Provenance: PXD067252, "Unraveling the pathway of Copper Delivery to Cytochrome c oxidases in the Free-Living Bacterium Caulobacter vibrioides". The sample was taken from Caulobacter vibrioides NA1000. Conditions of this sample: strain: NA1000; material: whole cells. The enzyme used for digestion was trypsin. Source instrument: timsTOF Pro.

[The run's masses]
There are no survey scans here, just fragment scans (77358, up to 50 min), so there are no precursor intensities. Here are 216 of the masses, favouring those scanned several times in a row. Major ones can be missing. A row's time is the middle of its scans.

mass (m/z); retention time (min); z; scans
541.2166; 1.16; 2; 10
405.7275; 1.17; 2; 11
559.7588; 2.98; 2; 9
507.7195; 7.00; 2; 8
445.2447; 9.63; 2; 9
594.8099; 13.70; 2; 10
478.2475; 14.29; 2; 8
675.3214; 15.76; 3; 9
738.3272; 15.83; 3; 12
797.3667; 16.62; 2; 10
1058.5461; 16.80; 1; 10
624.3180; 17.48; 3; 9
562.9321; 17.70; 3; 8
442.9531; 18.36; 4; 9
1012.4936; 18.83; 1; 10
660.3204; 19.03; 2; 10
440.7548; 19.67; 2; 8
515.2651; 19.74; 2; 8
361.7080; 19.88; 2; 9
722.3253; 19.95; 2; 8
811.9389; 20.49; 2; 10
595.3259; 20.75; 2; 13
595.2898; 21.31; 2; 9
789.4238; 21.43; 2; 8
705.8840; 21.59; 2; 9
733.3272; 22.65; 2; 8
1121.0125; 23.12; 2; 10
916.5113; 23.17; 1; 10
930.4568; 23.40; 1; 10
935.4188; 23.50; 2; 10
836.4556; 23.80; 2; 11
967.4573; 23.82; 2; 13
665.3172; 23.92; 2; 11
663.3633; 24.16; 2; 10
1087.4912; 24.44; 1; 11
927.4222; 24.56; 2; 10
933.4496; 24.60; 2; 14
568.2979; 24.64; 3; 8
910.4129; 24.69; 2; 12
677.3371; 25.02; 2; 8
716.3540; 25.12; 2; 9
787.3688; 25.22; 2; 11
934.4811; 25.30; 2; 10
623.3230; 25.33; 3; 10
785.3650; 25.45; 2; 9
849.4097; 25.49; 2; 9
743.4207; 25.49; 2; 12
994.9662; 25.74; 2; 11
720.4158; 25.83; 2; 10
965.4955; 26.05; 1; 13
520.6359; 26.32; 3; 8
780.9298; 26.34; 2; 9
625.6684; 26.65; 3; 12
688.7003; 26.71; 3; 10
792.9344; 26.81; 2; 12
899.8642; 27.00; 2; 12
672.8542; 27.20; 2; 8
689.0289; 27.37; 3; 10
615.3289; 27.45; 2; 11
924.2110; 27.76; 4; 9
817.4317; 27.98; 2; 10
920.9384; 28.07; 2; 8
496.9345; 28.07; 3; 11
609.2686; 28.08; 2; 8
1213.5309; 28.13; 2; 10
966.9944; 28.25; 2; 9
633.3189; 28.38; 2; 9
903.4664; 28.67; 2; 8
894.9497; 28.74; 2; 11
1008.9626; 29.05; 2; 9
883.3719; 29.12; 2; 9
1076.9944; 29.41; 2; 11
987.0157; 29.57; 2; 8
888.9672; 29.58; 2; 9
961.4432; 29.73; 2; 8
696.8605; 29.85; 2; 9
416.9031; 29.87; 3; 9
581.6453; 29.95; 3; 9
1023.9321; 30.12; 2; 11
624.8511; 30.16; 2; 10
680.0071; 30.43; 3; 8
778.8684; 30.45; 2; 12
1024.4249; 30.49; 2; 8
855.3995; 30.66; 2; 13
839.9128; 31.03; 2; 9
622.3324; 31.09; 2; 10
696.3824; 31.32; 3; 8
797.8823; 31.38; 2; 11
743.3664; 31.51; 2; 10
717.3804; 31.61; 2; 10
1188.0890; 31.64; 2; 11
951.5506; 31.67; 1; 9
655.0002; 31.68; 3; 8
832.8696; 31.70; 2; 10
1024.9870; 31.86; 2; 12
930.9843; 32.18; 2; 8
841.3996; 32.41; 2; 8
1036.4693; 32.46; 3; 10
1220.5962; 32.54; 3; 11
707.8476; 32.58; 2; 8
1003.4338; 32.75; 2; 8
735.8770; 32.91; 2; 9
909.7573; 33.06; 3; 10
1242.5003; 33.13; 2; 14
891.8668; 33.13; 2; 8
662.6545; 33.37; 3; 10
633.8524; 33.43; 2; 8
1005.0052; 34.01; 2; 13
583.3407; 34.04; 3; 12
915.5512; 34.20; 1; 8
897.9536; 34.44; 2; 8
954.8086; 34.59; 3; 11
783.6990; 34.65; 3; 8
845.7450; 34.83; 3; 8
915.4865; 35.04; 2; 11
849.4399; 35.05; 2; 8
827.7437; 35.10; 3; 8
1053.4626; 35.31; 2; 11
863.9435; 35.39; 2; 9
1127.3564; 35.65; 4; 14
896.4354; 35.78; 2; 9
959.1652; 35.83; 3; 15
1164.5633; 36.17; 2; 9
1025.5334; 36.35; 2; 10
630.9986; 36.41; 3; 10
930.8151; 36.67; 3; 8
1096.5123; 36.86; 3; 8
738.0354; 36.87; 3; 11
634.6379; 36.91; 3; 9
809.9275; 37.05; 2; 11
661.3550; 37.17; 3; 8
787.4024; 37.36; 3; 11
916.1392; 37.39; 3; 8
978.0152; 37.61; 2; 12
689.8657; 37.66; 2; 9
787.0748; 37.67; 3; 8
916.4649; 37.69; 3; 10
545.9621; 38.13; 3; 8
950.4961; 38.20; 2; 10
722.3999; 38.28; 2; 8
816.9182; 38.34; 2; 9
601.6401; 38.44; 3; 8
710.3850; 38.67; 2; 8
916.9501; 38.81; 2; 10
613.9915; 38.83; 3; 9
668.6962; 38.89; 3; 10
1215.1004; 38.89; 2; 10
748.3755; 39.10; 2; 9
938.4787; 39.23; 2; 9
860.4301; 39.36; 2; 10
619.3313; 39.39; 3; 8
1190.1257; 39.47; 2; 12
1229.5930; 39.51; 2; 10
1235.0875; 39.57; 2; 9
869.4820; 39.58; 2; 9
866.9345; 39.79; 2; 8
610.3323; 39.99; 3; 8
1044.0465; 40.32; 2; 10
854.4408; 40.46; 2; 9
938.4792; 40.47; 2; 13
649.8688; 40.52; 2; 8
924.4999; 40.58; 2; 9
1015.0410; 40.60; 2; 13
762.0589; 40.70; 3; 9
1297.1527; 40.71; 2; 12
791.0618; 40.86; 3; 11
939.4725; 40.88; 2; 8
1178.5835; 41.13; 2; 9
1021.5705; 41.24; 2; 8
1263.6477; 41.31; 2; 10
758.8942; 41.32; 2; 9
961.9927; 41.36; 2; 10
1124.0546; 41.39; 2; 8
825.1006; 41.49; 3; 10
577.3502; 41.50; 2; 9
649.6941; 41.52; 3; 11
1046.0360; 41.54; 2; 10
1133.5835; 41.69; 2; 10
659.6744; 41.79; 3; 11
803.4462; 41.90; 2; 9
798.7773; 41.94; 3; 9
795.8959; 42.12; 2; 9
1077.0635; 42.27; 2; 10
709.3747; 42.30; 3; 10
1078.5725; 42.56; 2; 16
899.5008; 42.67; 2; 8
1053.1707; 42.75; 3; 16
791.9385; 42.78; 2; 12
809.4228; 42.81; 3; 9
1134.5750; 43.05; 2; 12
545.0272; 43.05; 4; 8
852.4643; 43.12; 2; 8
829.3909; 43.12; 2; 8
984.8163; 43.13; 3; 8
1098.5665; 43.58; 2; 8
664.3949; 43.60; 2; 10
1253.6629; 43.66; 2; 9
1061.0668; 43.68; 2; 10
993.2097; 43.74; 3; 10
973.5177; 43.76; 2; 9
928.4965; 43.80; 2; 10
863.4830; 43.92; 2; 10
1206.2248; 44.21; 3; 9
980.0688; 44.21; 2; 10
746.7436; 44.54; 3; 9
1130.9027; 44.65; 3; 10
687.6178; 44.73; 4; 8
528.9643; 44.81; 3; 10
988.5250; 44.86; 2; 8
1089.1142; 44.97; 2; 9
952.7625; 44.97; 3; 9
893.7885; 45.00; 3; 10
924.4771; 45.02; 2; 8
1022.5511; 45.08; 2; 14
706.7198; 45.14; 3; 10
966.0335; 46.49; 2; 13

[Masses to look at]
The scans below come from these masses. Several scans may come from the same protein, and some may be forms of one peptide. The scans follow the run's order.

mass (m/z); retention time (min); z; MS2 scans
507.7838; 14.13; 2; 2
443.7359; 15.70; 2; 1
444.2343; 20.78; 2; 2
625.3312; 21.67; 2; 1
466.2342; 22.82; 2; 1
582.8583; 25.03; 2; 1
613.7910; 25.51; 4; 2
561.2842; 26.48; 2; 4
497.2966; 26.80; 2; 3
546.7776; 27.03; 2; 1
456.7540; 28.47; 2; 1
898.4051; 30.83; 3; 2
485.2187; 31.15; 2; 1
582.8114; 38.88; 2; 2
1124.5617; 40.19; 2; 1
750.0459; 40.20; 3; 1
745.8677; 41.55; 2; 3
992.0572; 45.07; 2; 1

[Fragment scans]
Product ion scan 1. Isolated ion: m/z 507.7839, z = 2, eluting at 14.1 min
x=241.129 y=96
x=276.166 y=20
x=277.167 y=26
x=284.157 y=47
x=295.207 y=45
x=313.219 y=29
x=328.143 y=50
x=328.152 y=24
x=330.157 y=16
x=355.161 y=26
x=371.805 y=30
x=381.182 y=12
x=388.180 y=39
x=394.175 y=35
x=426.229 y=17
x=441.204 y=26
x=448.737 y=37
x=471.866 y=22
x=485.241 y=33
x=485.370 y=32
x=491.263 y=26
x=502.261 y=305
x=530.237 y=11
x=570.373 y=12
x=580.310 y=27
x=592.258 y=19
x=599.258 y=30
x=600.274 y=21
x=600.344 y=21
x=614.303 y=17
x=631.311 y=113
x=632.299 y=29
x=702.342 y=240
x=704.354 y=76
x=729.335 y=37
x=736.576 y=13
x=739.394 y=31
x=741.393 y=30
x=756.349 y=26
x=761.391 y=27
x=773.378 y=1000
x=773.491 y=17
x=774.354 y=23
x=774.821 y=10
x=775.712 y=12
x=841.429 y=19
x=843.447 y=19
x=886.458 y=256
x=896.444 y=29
Peak annotations: y7+ = 773.38, y4+ = 502.26, y8+ = 886.46, y6+ = 702.34, y5+ = 631.31, b3-H2O+ = 295.21, y3-NH3+ = 388.18, y4-NH3+ = 485.24, b7+ = 739.39, b3+ = 313.22, y7-NH3+ = 756.35, internal-PET = 328.15, y2+ = 276.17
Sequence: KLAAEPETR, probability 0.99

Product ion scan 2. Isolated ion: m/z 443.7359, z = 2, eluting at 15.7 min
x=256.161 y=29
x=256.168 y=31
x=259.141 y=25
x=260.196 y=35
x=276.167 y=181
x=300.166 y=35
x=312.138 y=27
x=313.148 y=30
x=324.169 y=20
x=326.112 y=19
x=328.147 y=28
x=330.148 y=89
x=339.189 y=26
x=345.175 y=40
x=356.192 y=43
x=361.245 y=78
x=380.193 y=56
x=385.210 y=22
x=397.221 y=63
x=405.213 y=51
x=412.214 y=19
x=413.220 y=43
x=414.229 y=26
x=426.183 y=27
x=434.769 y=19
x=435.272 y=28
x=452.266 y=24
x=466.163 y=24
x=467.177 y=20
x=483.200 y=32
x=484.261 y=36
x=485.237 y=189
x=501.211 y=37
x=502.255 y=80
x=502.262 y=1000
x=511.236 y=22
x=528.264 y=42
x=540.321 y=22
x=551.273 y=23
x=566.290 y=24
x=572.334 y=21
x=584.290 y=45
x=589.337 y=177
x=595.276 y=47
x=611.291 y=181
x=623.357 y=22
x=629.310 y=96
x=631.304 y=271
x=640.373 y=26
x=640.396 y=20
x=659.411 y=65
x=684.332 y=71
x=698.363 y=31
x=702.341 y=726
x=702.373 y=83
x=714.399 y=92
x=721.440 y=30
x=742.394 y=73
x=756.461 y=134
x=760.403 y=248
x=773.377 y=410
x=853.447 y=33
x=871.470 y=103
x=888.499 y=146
Against scan 1, this peptide measures about 128.10 Da lighter. Recurring here: scan 1's y2+, y4+, y5+, y6+ and y7+.
Peak annotations: y4+ = 502.26, y6+ = 702.34, y7+ = 773.38, y5+ = 631.30, y4-NH3+ = 485.24, y2+ = 276.17, y6-H2O+ = 684.33, y3+ = 405.21, b3+ = 256.17, y2-NH3+ = 259.14, b4+ = 385.21
Sequence: LAAEPETR, probability 0.99

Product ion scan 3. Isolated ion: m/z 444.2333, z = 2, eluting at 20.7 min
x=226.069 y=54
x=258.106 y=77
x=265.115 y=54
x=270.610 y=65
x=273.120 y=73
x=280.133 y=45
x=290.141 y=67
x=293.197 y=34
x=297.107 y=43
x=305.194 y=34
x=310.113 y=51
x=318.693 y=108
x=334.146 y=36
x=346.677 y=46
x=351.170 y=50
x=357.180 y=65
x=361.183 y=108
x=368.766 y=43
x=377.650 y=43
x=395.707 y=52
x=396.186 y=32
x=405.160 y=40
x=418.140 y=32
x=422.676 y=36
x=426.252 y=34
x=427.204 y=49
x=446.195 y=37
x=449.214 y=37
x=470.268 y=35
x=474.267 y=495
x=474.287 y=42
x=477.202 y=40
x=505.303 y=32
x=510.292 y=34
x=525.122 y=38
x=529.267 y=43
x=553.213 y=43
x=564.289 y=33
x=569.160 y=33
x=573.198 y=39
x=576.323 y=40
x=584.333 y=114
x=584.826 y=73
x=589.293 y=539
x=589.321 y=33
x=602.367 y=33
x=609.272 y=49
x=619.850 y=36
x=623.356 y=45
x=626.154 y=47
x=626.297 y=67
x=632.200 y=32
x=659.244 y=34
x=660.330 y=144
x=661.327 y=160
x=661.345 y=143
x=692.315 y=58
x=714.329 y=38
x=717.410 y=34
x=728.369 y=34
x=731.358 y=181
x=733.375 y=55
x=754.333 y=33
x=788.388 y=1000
Peak annotations: y8+ = 788.39, y5+ = 589.29, y4+ = 474.27, y6+ = 660.33, y3+ = 361.18, internal-AAD = 258.11, y2-NH3+ = 273.12, y2+ = 290.14, y7-H2O++ = 357.18, b5-H2O+ = 396.19
Sequence: VGAADLADR, probability 0.99

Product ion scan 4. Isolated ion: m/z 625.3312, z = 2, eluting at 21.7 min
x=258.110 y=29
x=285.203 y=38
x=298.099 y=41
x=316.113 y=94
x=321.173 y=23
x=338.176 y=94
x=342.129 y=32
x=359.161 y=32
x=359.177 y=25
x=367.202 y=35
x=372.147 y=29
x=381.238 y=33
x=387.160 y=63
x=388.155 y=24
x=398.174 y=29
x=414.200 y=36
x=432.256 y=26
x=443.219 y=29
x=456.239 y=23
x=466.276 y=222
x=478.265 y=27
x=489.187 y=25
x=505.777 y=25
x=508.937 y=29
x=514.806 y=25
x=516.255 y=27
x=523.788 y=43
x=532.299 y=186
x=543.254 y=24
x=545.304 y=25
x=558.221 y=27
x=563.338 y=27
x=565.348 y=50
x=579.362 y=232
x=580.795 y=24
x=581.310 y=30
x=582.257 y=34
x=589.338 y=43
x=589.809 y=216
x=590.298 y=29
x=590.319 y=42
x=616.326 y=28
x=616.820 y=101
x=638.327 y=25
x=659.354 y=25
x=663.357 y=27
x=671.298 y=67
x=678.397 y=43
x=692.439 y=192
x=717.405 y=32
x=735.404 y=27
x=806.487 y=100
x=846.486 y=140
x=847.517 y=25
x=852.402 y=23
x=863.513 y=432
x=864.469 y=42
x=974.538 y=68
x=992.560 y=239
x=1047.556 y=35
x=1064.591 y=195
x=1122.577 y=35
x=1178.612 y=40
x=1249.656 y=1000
Peak annotations: p+ = 1249.66, y7+ = 863.51, y8+ = 992.56, y4+ = 579.36, y3+ = 466.28, y10++ = 589.81, y5+ = 692.44, y9++ = 532.30, y7-NH3+ = 846.49, p-NH3++ = 616.82, y6+ = 806.49, internal-DAE = 316.11, y8-H2O+ = 974.54, b7+ = 671.30, y9-NH3++ = 523.79, y10+ = 1178.61, y2-H2O+ = 285.20, internal-EGNL = 414.20, y10-NH3++ = 581.31, b3+ = 258.11, p-H2O++ = 616.33, b6+ = 558.22, y7++ = 432.26
Sequence: ADAEGNLIYRK, probability 0.99

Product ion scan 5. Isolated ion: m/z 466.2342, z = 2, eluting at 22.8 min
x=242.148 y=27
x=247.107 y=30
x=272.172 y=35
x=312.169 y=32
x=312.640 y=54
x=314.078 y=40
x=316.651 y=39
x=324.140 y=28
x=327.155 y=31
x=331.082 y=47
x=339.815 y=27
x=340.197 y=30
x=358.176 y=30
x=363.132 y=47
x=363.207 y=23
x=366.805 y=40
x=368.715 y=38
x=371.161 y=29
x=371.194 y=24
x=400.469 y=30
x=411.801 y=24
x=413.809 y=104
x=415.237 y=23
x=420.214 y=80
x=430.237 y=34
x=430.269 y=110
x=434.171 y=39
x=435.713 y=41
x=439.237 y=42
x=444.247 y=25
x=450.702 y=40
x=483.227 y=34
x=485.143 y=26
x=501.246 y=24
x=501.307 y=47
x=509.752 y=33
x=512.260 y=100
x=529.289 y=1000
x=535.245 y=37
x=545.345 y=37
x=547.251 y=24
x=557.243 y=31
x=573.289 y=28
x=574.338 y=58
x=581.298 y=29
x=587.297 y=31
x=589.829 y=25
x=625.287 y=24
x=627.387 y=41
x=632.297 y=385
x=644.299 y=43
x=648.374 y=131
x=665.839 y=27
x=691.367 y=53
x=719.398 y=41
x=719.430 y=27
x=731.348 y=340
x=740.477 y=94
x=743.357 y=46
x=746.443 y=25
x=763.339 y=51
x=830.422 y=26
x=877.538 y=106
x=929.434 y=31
Peak annotations: y4+ = 529.29, y6+ = 731.35, y4-NH3+ = 512.26, y7+ = 830.42
Sequence: TVSDPAWR, probability 0.90

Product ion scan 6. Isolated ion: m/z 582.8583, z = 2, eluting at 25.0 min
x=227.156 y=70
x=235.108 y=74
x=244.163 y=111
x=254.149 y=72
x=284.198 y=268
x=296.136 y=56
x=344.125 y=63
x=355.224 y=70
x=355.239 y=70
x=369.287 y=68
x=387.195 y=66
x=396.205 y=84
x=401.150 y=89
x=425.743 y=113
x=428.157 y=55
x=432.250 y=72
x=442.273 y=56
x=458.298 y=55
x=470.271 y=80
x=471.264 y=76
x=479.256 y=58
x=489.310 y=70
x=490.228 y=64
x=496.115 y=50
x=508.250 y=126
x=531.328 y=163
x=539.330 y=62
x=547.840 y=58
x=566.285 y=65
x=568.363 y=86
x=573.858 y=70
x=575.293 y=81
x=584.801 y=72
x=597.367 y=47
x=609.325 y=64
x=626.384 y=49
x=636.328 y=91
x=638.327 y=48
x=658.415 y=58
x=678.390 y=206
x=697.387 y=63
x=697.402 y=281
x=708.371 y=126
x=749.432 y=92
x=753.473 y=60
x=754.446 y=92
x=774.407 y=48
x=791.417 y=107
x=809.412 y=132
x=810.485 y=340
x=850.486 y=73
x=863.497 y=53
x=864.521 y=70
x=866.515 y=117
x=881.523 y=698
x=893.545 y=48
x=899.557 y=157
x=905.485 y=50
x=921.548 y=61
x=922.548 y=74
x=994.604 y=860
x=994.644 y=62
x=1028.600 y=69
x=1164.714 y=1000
Peak annotations: p+ = 1164.71, y9+ = 994.60, y8+ = 881.52, y7+ = 810.49, y6+ = 697.40, b3+ = 284.20, y2+ = 244.16, y5+ = 568.36, internal-AIER = 470.27, y8-H2O++ = 432.25, b4+ = 355.24, p-H2O++ = 573.86, b9+ = 921.55, b7+ = 753.47, y8-H2O+ = 863.50, b6+ = 597.37
Sequence: AVIAIERPAPK, probability 0.99

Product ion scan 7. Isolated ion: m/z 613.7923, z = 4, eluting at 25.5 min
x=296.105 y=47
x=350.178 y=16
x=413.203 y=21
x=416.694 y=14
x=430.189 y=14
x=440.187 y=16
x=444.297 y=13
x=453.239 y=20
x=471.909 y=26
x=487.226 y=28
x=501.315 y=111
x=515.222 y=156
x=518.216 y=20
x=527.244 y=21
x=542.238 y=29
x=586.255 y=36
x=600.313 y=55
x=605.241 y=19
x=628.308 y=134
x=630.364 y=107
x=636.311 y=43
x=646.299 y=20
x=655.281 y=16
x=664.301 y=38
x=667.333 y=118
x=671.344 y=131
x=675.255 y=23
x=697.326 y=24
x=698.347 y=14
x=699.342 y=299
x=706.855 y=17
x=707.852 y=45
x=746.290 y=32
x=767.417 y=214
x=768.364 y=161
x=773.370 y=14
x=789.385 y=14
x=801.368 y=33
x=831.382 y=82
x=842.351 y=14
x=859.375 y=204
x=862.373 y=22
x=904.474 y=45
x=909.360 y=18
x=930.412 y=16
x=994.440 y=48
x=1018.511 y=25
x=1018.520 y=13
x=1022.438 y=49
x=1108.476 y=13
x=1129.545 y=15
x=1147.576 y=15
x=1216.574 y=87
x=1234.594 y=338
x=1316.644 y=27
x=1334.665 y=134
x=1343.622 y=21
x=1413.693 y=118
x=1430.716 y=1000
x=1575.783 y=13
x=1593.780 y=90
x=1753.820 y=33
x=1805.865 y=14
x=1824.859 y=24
Peak annotations: y13+ = 1430.72, y11+ = 1234.59, b7+ = 699.34, y7+ = 767.42, b8+ = 859.38, b5+ = 515.22, b6+ = 628.31, a7+ = 671.34, y12++ = 667.33, y13-NH3+ = 1413.69, y5+ = 501.32, y6+ = 630.36, y14+ = 1593.78, y11-H2O+ = 1216.57, a8+ = 831.38, a6+ = 600.31, b9+ = 1022.44, a9+ = 994.44, y8+ = 904.47, y15+ = 1753.82, a5+ = 487.23, y12-NH3+ = 1316.64, y16+ = 1824.86, internal-PVSE = 413.20, internal-PVSEN = 527.24, y13-H2O++ = 706.86, b7++ = 350.18, y10-H2O+ = 1129.55, y10+ = 1147.58, b8-NH3+ = 842.35, b8++ = 430.19, y14-H2O+ = 1575.78, y9+ = 1018.52, y4+ = 444.30
Sequence: GRDGEIAC[+57.0215]YPVSENHHEGGVLR, probability 0.98

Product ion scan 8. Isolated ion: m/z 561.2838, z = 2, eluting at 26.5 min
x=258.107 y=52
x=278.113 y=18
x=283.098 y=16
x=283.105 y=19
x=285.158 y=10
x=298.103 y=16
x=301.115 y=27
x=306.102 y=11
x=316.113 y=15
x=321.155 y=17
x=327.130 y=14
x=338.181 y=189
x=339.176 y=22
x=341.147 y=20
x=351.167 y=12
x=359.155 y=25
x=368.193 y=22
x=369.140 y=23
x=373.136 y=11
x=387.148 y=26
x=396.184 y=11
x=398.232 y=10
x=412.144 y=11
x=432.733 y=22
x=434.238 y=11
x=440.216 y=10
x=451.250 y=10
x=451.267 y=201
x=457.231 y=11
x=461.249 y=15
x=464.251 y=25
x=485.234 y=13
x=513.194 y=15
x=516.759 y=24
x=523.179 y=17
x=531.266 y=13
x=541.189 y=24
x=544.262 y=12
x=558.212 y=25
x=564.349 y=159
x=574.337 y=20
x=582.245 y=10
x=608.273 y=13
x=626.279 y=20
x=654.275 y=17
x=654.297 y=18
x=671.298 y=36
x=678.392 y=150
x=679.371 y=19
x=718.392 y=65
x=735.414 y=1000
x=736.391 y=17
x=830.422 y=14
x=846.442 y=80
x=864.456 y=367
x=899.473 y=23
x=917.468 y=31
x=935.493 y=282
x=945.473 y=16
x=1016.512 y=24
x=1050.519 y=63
Relative to scan 4, the neutral mass is about 128.09 Da lighter. The peaks in common include scan 4's b3+, b6+ and b7+. Moved by the same mass: scan 4's y3+ to 338.18 (y2+ here), y4+ to 451.27 (y3+ here), y5+ to 564.35 (y4+ here), y6+ to 678.39 (y5+ here), y7+ to 735.41 (y6+ here).
Peak annotations: y6+ = 735.41, y7+ = 864.46, y8+ = 935.49, y3+ = 451.27, y2+ = 338.18, y4+ = 564.35, y5+ = 678.39, y7-H2O+ = 846.44, y6-NH3+ = 718.39, y9+ = 1050.52, b3+ = 258.11, b7+ = 671.30, internal-EGN = 301.12, b4+ = 387.15, b6+ = 558.21, a4+ = 359.16, y9-H2O++ = 516.76, b6-NH3+ = 541.19, b4-H2O+ = 369.14, y7++ = 432.73, internal-EGN-H2O = 283.11, y2-NH3+ = 321.16, b7-NH3+ = 654.28, internal-DAE-H2O = 298.10, internal-DAE = 316.11, y3-NH3+ = 434.24, internal-DAEG = 373.14
Sequence: ADAEGNLIYR, probability 0.99

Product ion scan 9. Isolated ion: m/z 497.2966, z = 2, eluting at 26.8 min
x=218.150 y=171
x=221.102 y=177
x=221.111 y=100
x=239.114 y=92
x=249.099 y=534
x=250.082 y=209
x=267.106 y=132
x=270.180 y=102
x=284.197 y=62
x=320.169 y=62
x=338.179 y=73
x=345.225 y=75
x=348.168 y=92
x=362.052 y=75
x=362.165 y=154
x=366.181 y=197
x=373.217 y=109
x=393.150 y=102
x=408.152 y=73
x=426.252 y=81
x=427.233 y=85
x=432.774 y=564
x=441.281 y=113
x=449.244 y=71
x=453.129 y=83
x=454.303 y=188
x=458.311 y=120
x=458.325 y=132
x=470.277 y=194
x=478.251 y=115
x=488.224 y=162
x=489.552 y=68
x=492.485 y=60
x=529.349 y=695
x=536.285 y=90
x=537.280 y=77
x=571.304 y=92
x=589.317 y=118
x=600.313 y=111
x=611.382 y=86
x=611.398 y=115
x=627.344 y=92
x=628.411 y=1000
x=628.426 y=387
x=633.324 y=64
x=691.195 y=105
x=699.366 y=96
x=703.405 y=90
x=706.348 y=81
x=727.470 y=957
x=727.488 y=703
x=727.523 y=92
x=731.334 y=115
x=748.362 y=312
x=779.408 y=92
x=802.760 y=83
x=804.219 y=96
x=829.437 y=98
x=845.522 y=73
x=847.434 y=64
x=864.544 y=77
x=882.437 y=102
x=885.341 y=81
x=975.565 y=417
Peak annotations: y6+ = 628.41, y7+ = 727.49, y5+ = 529.35, y8++ = 432.77, b2-H2O+ = 249.10, b3+ = 366.18, b2+ = 267.11, y4+ = 458.31, y4-NH3+ = 441.28, internal-VVA = 270.18, a2+ = 239.11, b3-H2O+ = 348.17, b5+ = 536.29, y6-NH3+ = 611.38, y8+ = 864.54, y3+ = 345.23, a3+ = 338.18, internal-VAL = 284.20
Sequence: EHVVALIGR, probability 0.99

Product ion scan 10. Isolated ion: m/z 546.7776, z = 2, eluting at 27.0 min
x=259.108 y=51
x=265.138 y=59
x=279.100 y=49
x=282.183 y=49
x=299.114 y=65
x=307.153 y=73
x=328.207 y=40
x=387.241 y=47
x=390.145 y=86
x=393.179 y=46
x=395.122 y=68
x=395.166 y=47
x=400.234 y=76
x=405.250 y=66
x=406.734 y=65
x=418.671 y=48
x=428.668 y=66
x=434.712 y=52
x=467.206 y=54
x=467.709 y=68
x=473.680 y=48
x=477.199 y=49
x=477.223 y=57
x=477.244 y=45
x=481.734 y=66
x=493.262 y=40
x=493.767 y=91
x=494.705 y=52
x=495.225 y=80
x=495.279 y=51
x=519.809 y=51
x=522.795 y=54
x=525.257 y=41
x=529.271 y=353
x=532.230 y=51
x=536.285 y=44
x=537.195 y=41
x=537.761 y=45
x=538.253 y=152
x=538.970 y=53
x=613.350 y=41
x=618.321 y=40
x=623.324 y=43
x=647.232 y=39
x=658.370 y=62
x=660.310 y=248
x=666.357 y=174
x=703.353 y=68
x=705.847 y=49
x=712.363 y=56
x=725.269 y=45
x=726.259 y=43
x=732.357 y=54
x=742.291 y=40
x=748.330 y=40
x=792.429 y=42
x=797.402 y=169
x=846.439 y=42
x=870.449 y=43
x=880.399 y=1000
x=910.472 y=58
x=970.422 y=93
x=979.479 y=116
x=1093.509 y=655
Peak annotations: y7+ = 880.40, y4+ = 529.27, y5+ = 660.31, y4++ = 265.14
Sequence: LVGYMPQER, probability 0.99

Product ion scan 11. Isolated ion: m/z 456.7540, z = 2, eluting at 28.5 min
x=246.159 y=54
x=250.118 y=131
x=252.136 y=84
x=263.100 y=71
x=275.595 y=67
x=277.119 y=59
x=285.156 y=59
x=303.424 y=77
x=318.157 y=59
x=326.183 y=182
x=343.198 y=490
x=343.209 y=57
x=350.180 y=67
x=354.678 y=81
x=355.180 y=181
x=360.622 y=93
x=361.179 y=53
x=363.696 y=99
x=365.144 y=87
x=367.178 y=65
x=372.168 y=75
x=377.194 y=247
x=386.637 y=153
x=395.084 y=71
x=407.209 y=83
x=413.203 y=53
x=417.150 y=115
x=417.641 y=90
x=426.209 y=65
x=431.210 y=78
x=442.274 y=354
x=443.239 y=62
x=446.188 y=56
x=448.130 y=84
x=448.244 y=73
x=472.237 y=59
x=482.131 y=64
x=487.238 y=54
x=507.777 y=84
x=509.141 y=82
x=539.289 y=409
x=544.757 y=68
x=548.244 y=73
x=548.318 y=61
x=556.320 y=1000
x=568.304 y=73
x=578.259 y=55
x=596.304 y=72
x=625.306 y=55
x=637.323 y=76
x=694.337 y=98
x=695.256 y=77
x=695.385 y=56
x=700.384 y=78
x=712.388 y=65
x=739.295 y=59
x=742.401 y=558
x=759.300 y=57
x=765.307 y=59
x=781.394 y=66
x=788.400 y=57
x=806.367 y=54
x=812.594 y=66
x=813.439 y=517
Peak annotations: y5+ = 556.32, y6+ = 742.40, y7+ = 813.44, y5-NH3+ = 539.29, y4+ = 442.27, y3-NH3+ = 326.18, internal-AWN = 372.17, p-NH3++ = 448.24, y3+ = 343.21, y2+ = 246.16
Sequence: VAWNVPAR, probability 0.95

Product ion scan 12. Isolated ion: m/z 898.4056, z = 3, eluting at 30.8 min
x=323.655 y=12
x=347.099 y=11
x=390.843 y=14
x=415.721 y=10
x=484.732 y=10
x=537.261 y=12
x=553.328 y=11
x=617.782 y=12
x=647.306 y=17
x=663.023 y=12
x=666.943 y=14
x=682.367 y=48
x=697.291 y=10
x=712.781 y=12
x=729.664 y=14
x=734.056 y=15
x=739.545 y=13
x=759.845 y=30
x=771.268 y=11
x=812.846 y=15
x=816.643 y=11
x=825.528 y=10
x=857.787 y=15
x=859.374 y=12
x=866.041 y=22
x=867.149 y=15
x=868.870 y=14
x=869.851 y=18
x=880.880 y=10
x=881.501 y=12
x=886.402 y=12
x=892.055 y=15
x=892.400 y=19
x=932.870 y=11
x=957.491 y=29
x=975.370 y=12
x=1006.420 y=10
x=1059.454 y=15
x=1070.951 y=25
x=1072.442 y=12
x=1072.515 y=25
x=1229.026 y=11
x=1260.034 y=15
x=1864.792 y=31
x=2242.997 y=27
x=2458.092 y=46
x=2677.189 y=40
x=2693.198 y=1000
Peak annotations: p+ = 2693.20, y5+ = 682.37, b16+ = 1864.79, y7+ = 957.49, y8+ = 1072.52, b18++ = 1070.95, p-H2O+++ = 892.40, b21++ = 1260.03, b15++ = 868.87, b6++ = 323.66, y20++ = 1229.03, y4+ = 553.33, b16++ = 932.87, b12++ = 697.29, y14++ = 880.88, b17++ = 1006.42
Sequence: VHNTGHWTQDGC[+57.0215]EVDQFEQHIR, probability 0.90

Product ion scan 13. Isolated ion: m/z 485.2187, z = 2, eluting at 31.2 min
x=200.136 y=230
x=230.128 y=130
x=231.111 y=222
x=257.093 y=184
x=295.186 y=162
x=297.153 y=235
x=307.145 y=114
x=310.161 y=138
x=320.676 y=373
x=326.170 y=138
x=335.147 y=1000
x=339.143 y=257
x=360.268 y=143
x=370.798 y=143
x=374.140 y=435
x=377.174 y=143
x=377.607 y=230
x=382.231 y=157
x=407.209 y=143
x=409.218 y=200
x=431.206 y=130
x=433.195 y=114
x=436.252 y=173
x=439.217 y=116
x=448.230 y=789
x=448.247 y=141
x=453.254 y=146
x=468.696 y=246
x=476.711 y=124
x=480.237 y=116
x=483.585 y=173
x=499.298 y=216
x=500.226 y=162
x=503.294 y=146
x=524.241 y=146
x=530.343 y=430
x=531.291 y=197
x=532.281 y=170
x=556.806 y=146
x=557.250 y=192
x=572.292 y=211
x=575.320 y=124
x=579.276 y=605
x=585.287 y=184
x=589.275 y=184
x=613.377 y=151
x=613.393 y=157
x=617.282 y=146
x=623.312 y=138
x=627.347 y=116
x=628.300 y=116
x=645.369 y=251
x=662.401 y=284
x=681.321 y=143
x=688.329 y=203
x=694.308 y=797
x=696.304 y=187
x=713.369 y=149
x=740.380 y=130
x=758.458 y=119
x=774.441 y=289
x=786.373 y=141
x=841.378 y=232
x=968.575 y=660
Peak annotations: y2+ = 335.15, y5+ = 694.31, y3+ = 448.23, y4+ = 579.28, b3-NH3+ = 374.14, y5-NH3++ = 339.14, y6+ = 841.38, b5-H2O+ = 617.28, y3-NH3+ = 431.21, p-NH3++ = 476.71
Sequence: QFDMLC[+57.0215]R, probability 0.99

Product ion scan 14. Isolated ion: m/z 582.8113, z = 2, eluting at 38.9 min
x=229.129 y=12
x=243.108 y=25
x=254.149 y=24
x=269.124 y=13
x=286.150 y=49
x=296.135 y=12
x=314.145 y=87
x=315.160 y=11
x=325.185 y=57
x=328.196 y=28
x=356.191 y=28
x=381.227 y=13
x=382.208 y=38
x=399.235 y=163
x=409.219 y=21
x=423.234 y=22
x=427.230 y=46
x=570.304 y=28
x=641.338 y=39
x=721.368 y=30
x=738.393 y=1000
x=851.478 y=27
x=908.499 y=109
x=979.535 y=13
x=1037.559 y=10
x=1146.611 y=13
Peak annotations: y6+ = 738.39, a6+ = 399.24, y8+ = 908.50, b5+ = 314.15, a5+ = 286.15, b6+ = 427.23, y5+ = 641.34, y6-NH3+ = 721.37, y4+ = 570.30, y7+ = 851.48, internal-GGAG = 243.11, y3+ = 423.23, b6-H2O+ = 409.22, y9+ = 979.54, b5-H2O+ = 296.14
Sequence: AGGAGIPAFFTR, probability 0.99

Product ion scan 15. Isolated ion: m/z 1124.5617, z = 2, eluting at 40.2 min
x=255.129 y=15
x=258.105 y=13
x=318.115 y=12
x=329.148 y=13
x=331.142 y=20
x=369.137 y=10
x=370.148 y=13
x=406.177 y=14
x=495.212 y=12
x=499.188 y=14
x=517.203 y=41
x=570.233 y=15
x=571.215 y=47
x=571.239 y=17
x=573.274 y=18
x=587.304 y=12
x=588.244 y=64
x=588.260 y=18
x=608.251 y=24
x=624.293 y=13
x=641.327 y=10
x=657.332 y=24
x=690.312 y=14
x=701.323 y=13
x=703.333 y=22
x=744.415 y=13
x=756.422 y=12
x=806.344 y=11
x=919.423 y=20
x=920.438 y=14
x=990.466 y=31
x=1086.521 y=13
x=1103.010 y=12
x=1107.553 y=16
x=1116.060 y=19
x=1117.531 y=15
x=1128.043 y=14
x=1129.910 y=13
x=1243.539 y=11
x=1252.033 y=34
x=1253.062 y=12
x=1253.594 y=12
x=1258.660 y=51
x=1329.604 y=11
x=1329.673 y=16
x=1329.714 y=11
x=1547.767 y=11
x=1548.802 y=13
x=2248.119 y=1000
Peak annotations: b6+ = 588.24, y12+ = 1258.66, b6-NH3+ = 571.22, b5+ = 517.20, b10+ = 990.47, b9+ = 919.42, p-NH3++ = 1116.06, y13+ = 1329.67, b6-H2O+ = 570.23, b5-H2O+ = 499.19, b7+ = 701.32, b3+ = 318.12, y15+ = 1547.77
Sequence: DAMAQAIAFAPTAYAAHASTLR, probability 0.90

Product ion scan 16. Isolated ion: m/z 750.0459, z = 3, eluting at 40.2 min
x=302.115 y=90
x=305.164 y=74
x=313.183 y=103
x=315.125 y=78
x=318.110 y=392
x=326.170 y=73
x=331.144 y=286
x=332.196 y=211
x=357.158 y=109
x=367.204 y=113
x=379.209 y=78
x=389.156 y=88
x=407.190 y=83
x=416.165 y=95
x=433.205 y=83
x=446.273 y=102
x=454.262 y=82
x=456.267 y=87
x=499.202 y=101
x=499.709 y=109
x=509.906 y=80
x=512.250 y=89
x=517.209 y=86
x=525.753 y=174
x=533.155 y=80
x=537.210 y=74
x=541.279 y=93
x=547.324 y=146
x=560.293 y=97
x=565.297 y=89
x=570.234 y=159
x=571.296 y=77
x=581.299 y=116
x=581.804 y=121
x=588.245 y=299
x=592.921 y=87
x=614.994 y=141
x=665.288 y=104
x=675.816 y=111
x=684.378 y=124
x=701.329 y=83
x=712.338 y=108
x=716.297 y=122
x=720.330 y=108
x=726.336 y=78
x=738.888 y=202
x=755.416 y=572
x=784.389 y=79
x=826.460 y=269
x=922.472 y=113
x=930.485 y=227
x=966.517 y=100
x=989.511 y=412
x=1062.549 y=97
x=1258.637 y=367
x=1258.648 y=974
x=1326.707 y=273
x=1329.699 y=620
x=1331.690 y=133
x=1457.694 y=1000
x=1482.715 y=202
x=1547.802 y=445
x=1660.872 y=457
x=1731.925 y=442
Same neutral mass as scan 15, in a different charge state and at about the same time. The peaks in common include that scan's b3+, b5+, b6+, b7+, y12+ and y13+.
Peak annotations: y12+ = 1258.65, y13+ = 1329.70, y7+ = 755.42, y16+ = 1660.87, y15+ = 1547.80, y17+ = 1731.93, y9+ = 989.51, b3+ = 318.11, b6+ = 588.25, internal-MAQ = 331.14, y8+ = 826.46, y18++ = 930.49, internal-IAF = 332.20, y14++ = 738.89, b6-H2O+ = 570.23, y5+ = 547.32, y6+ = 684.38, y11++ 13C = 581.80, y11++ = 581.30, b5-H2O+ = 499.20, b4+ = 389.16, b5+ = 517.21, internal-TAYA = 407.19, b7+ = 701.33, internal-PTAY = 433.21
Sequence: DAMAQAIAFAPTAYAAHASTLR, probability 0.99

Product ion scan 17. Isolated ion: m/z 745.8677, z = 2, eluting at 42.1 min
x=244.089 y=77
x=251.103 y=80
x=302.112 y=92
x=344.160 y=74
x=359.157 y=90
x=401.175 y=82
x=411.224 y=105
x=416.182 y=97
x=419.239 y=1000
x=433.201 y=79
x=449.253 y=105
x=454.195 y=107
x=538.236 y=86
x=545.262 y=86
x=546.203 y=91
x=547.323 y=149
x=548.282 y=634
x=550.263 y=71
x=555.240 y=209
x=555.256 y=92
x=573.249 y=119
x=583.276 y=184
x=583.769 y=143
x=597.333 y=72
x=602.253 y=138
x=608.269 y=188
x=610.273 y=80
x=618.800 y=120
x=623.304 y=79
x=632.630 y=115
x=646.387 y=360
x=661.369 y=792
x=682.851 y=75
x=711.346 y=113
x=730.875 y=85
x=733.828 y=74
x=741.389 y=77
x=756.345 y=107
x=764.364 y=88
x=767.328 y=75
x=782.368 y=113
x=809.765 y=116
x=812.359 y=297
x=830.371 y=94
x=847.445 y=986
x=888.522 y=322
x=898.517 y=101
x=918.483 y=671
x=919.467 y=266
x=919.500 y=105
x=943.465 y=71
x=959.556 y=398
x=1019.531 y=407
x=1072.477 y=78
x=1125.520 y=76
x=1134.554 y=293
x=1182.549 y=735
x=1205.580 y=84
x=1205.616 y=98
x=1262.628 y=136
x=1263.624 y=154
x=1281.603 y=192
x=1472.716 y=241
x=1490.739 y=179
Peak annotations: y3+ = 419.24, y6+ = 847.45, y5+ = 661.37, y7+ = 918.48, y4+ = 548.28, y8+ = 1019.53, b8-H2O+ = 812.36, y9+ = 1134.55, b6-H2O+ = 555.24, y11+ 13C = 1263.62, y11+ = 1262.63, b6+ = 573.25, b5-H2O+ = 454.20, b8+ = 830.37, internal-ADTA = 359.16, y10+ = 1205.58, y11-NH3++ = 623.30, b10+ = 1072.48, b9+ = 943.47
Sequence: EVGADTAWLEPFR, probability 0.99

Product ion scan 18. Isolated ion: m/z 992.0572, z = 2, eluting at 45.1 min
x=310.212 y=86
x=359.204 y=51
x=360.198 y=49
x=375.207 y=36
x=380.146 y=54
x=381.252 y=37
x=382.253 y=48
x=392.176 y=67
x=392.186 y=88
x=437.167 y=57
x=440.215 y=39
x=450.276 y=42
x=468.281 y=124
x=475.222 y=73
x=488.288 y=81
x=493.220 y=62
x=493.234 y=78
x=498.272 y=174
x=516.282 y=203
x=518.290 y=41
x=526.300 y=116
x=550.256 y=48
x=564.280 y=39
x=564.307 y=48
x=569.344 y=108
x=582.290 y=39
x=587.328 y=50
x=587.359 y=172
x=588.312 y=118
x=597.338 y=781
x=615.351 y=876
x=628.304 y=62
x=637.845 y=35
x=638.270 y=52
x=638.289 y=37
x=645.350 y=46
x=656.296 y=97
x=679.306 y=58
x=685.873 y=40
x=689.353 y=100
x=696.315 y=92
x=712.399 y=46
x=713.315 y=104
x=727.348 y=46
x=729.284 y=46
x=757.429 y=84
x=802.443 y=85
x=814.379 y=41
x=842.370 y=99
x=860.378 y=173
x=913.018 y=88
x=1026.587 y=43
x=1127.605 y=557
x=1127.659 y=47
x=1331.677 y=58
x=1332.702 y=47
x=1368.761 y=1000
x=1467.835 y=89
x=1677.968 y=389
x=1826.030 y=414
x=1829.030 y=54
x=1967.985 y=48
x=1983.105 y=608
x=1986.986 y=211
Peak annotations: y15+ = 1368.76, b6+ = 615.35, b6-H2O+ = 597.34, p+ = 1983.11, b12+ = 1127.61, y18+ = 1677.97, b5+ = 516.28, b5-H2O+ = 498.27, a6+ = 587.36, y16+ = 1467.84, y19++ = 913.02, internal-PLV = 310.21, y8+ = 757.43, a5+ = 488.29, y6+ = 587.33, y12+ = 1127.66, b7+ = 712.40, y11+ = 1026.59
Sequence: ASFPLVPGSTIGVLGGGQLGR, probability 0.99

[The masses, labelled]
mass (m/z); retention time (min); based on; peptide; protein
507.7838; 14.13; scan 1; KLAAEPETR; purK
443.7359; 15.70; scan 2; LAAEPETR; purK
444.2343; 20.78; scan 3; VGAADLADR; FepC-type transporter protein (A0A0H3C7H8)
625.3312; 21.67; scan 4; ADAEGNLIYRK; Succinyl-CoA:3-ketoacid-coenzyme A transferase subunit A (A0A0H3C5D7)
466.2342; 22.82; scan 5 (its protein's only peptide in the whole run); TVSDPAWR; Uncharacterized protein (A0A0H3IWL4) (rests on one peptide)
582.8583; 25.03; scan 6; AVIAIERPAPK; Cyclase homology domain protein (A0A0H3C870)
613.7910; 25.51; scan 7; GRDGEIAC[+57.0215]YPVSENHHEGGVLR; purK
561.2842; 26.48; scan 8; ADAEGNLIYR; Succinyl-CoA:3-ketoacid-coenzyme A transferase subunit A (A0A0H3C5D7)
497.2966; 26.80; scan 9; EHVVALIGR; Cyclase homology domain protein (A0A0H3C870)
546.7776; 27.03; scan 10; LVGYMPQER; FepC-type transporter protein (A0A0H3C7H8)
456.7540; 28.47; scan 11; VAWNVPAR; FepC-type transporter protein (A0A0H3C7H8)
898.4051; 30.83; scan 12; VHNTGHWTQDGC[+57.0215]EVDQFEQHIR; purK
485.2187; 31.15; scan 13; QFDMLC[+57.0215]R; Cyclase homology domain protein (A0A0H3C870)
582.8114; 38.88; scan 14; AGGAGIPAFFTR; Succinyl-CoA:3-ketoacid-coenzyme A transferase subunit A (A0A0H3C5D7)
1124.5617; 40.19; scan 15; DAMAQAIAFAPTAYAAHASTLR; Cyclase homology domain protein (A0A0H3C870)
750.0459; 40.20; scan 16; DAMAQAIAFAPTAYAAHASTLR; Cyclase homology domain protein (A0A0H3C870)
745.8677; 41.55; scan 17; EVGADTAWLEPFR; Cyclase homology domain protein (A0A0H3C870)
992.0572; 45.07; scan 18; ASFPLVPGSTIGVLGGGQLGR; purK

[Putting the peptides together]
- Scans 1, 2, 7, 12 and 18: 5 peptides of N5-carboxyaminoimidazole ribonucleotide synthase (purK, A0A0H3CBG8). These scans cover residues 2-22, 200-221, 275-296 and 327-335 of its 361 residues.
- Scans 3, 10 and 11: 3 peptides of FepC-type transporter protein (CCNA_01251, A0A0H3C7H8). These scans cover residues 79-87, 89-96 and 122-130 of its 252 residues.
- Scans 4, 8 and 14: 3 peptides of Succinyl-CoA:3-ketoacid-coenzyme A transferase subunit A (CCNA_00206, A0A0H3C5D7). These scans cover residues 111-122 and 161-171 of its 236 residues.
- Scans 6, 9, 13, 15, 16 and 17: 5 peptides of Cyclase homology domain protein (CCNA_01481, A0A0H3C870). These scans cover residues 5-13, 173-214 and 383-393 of its 581 residues.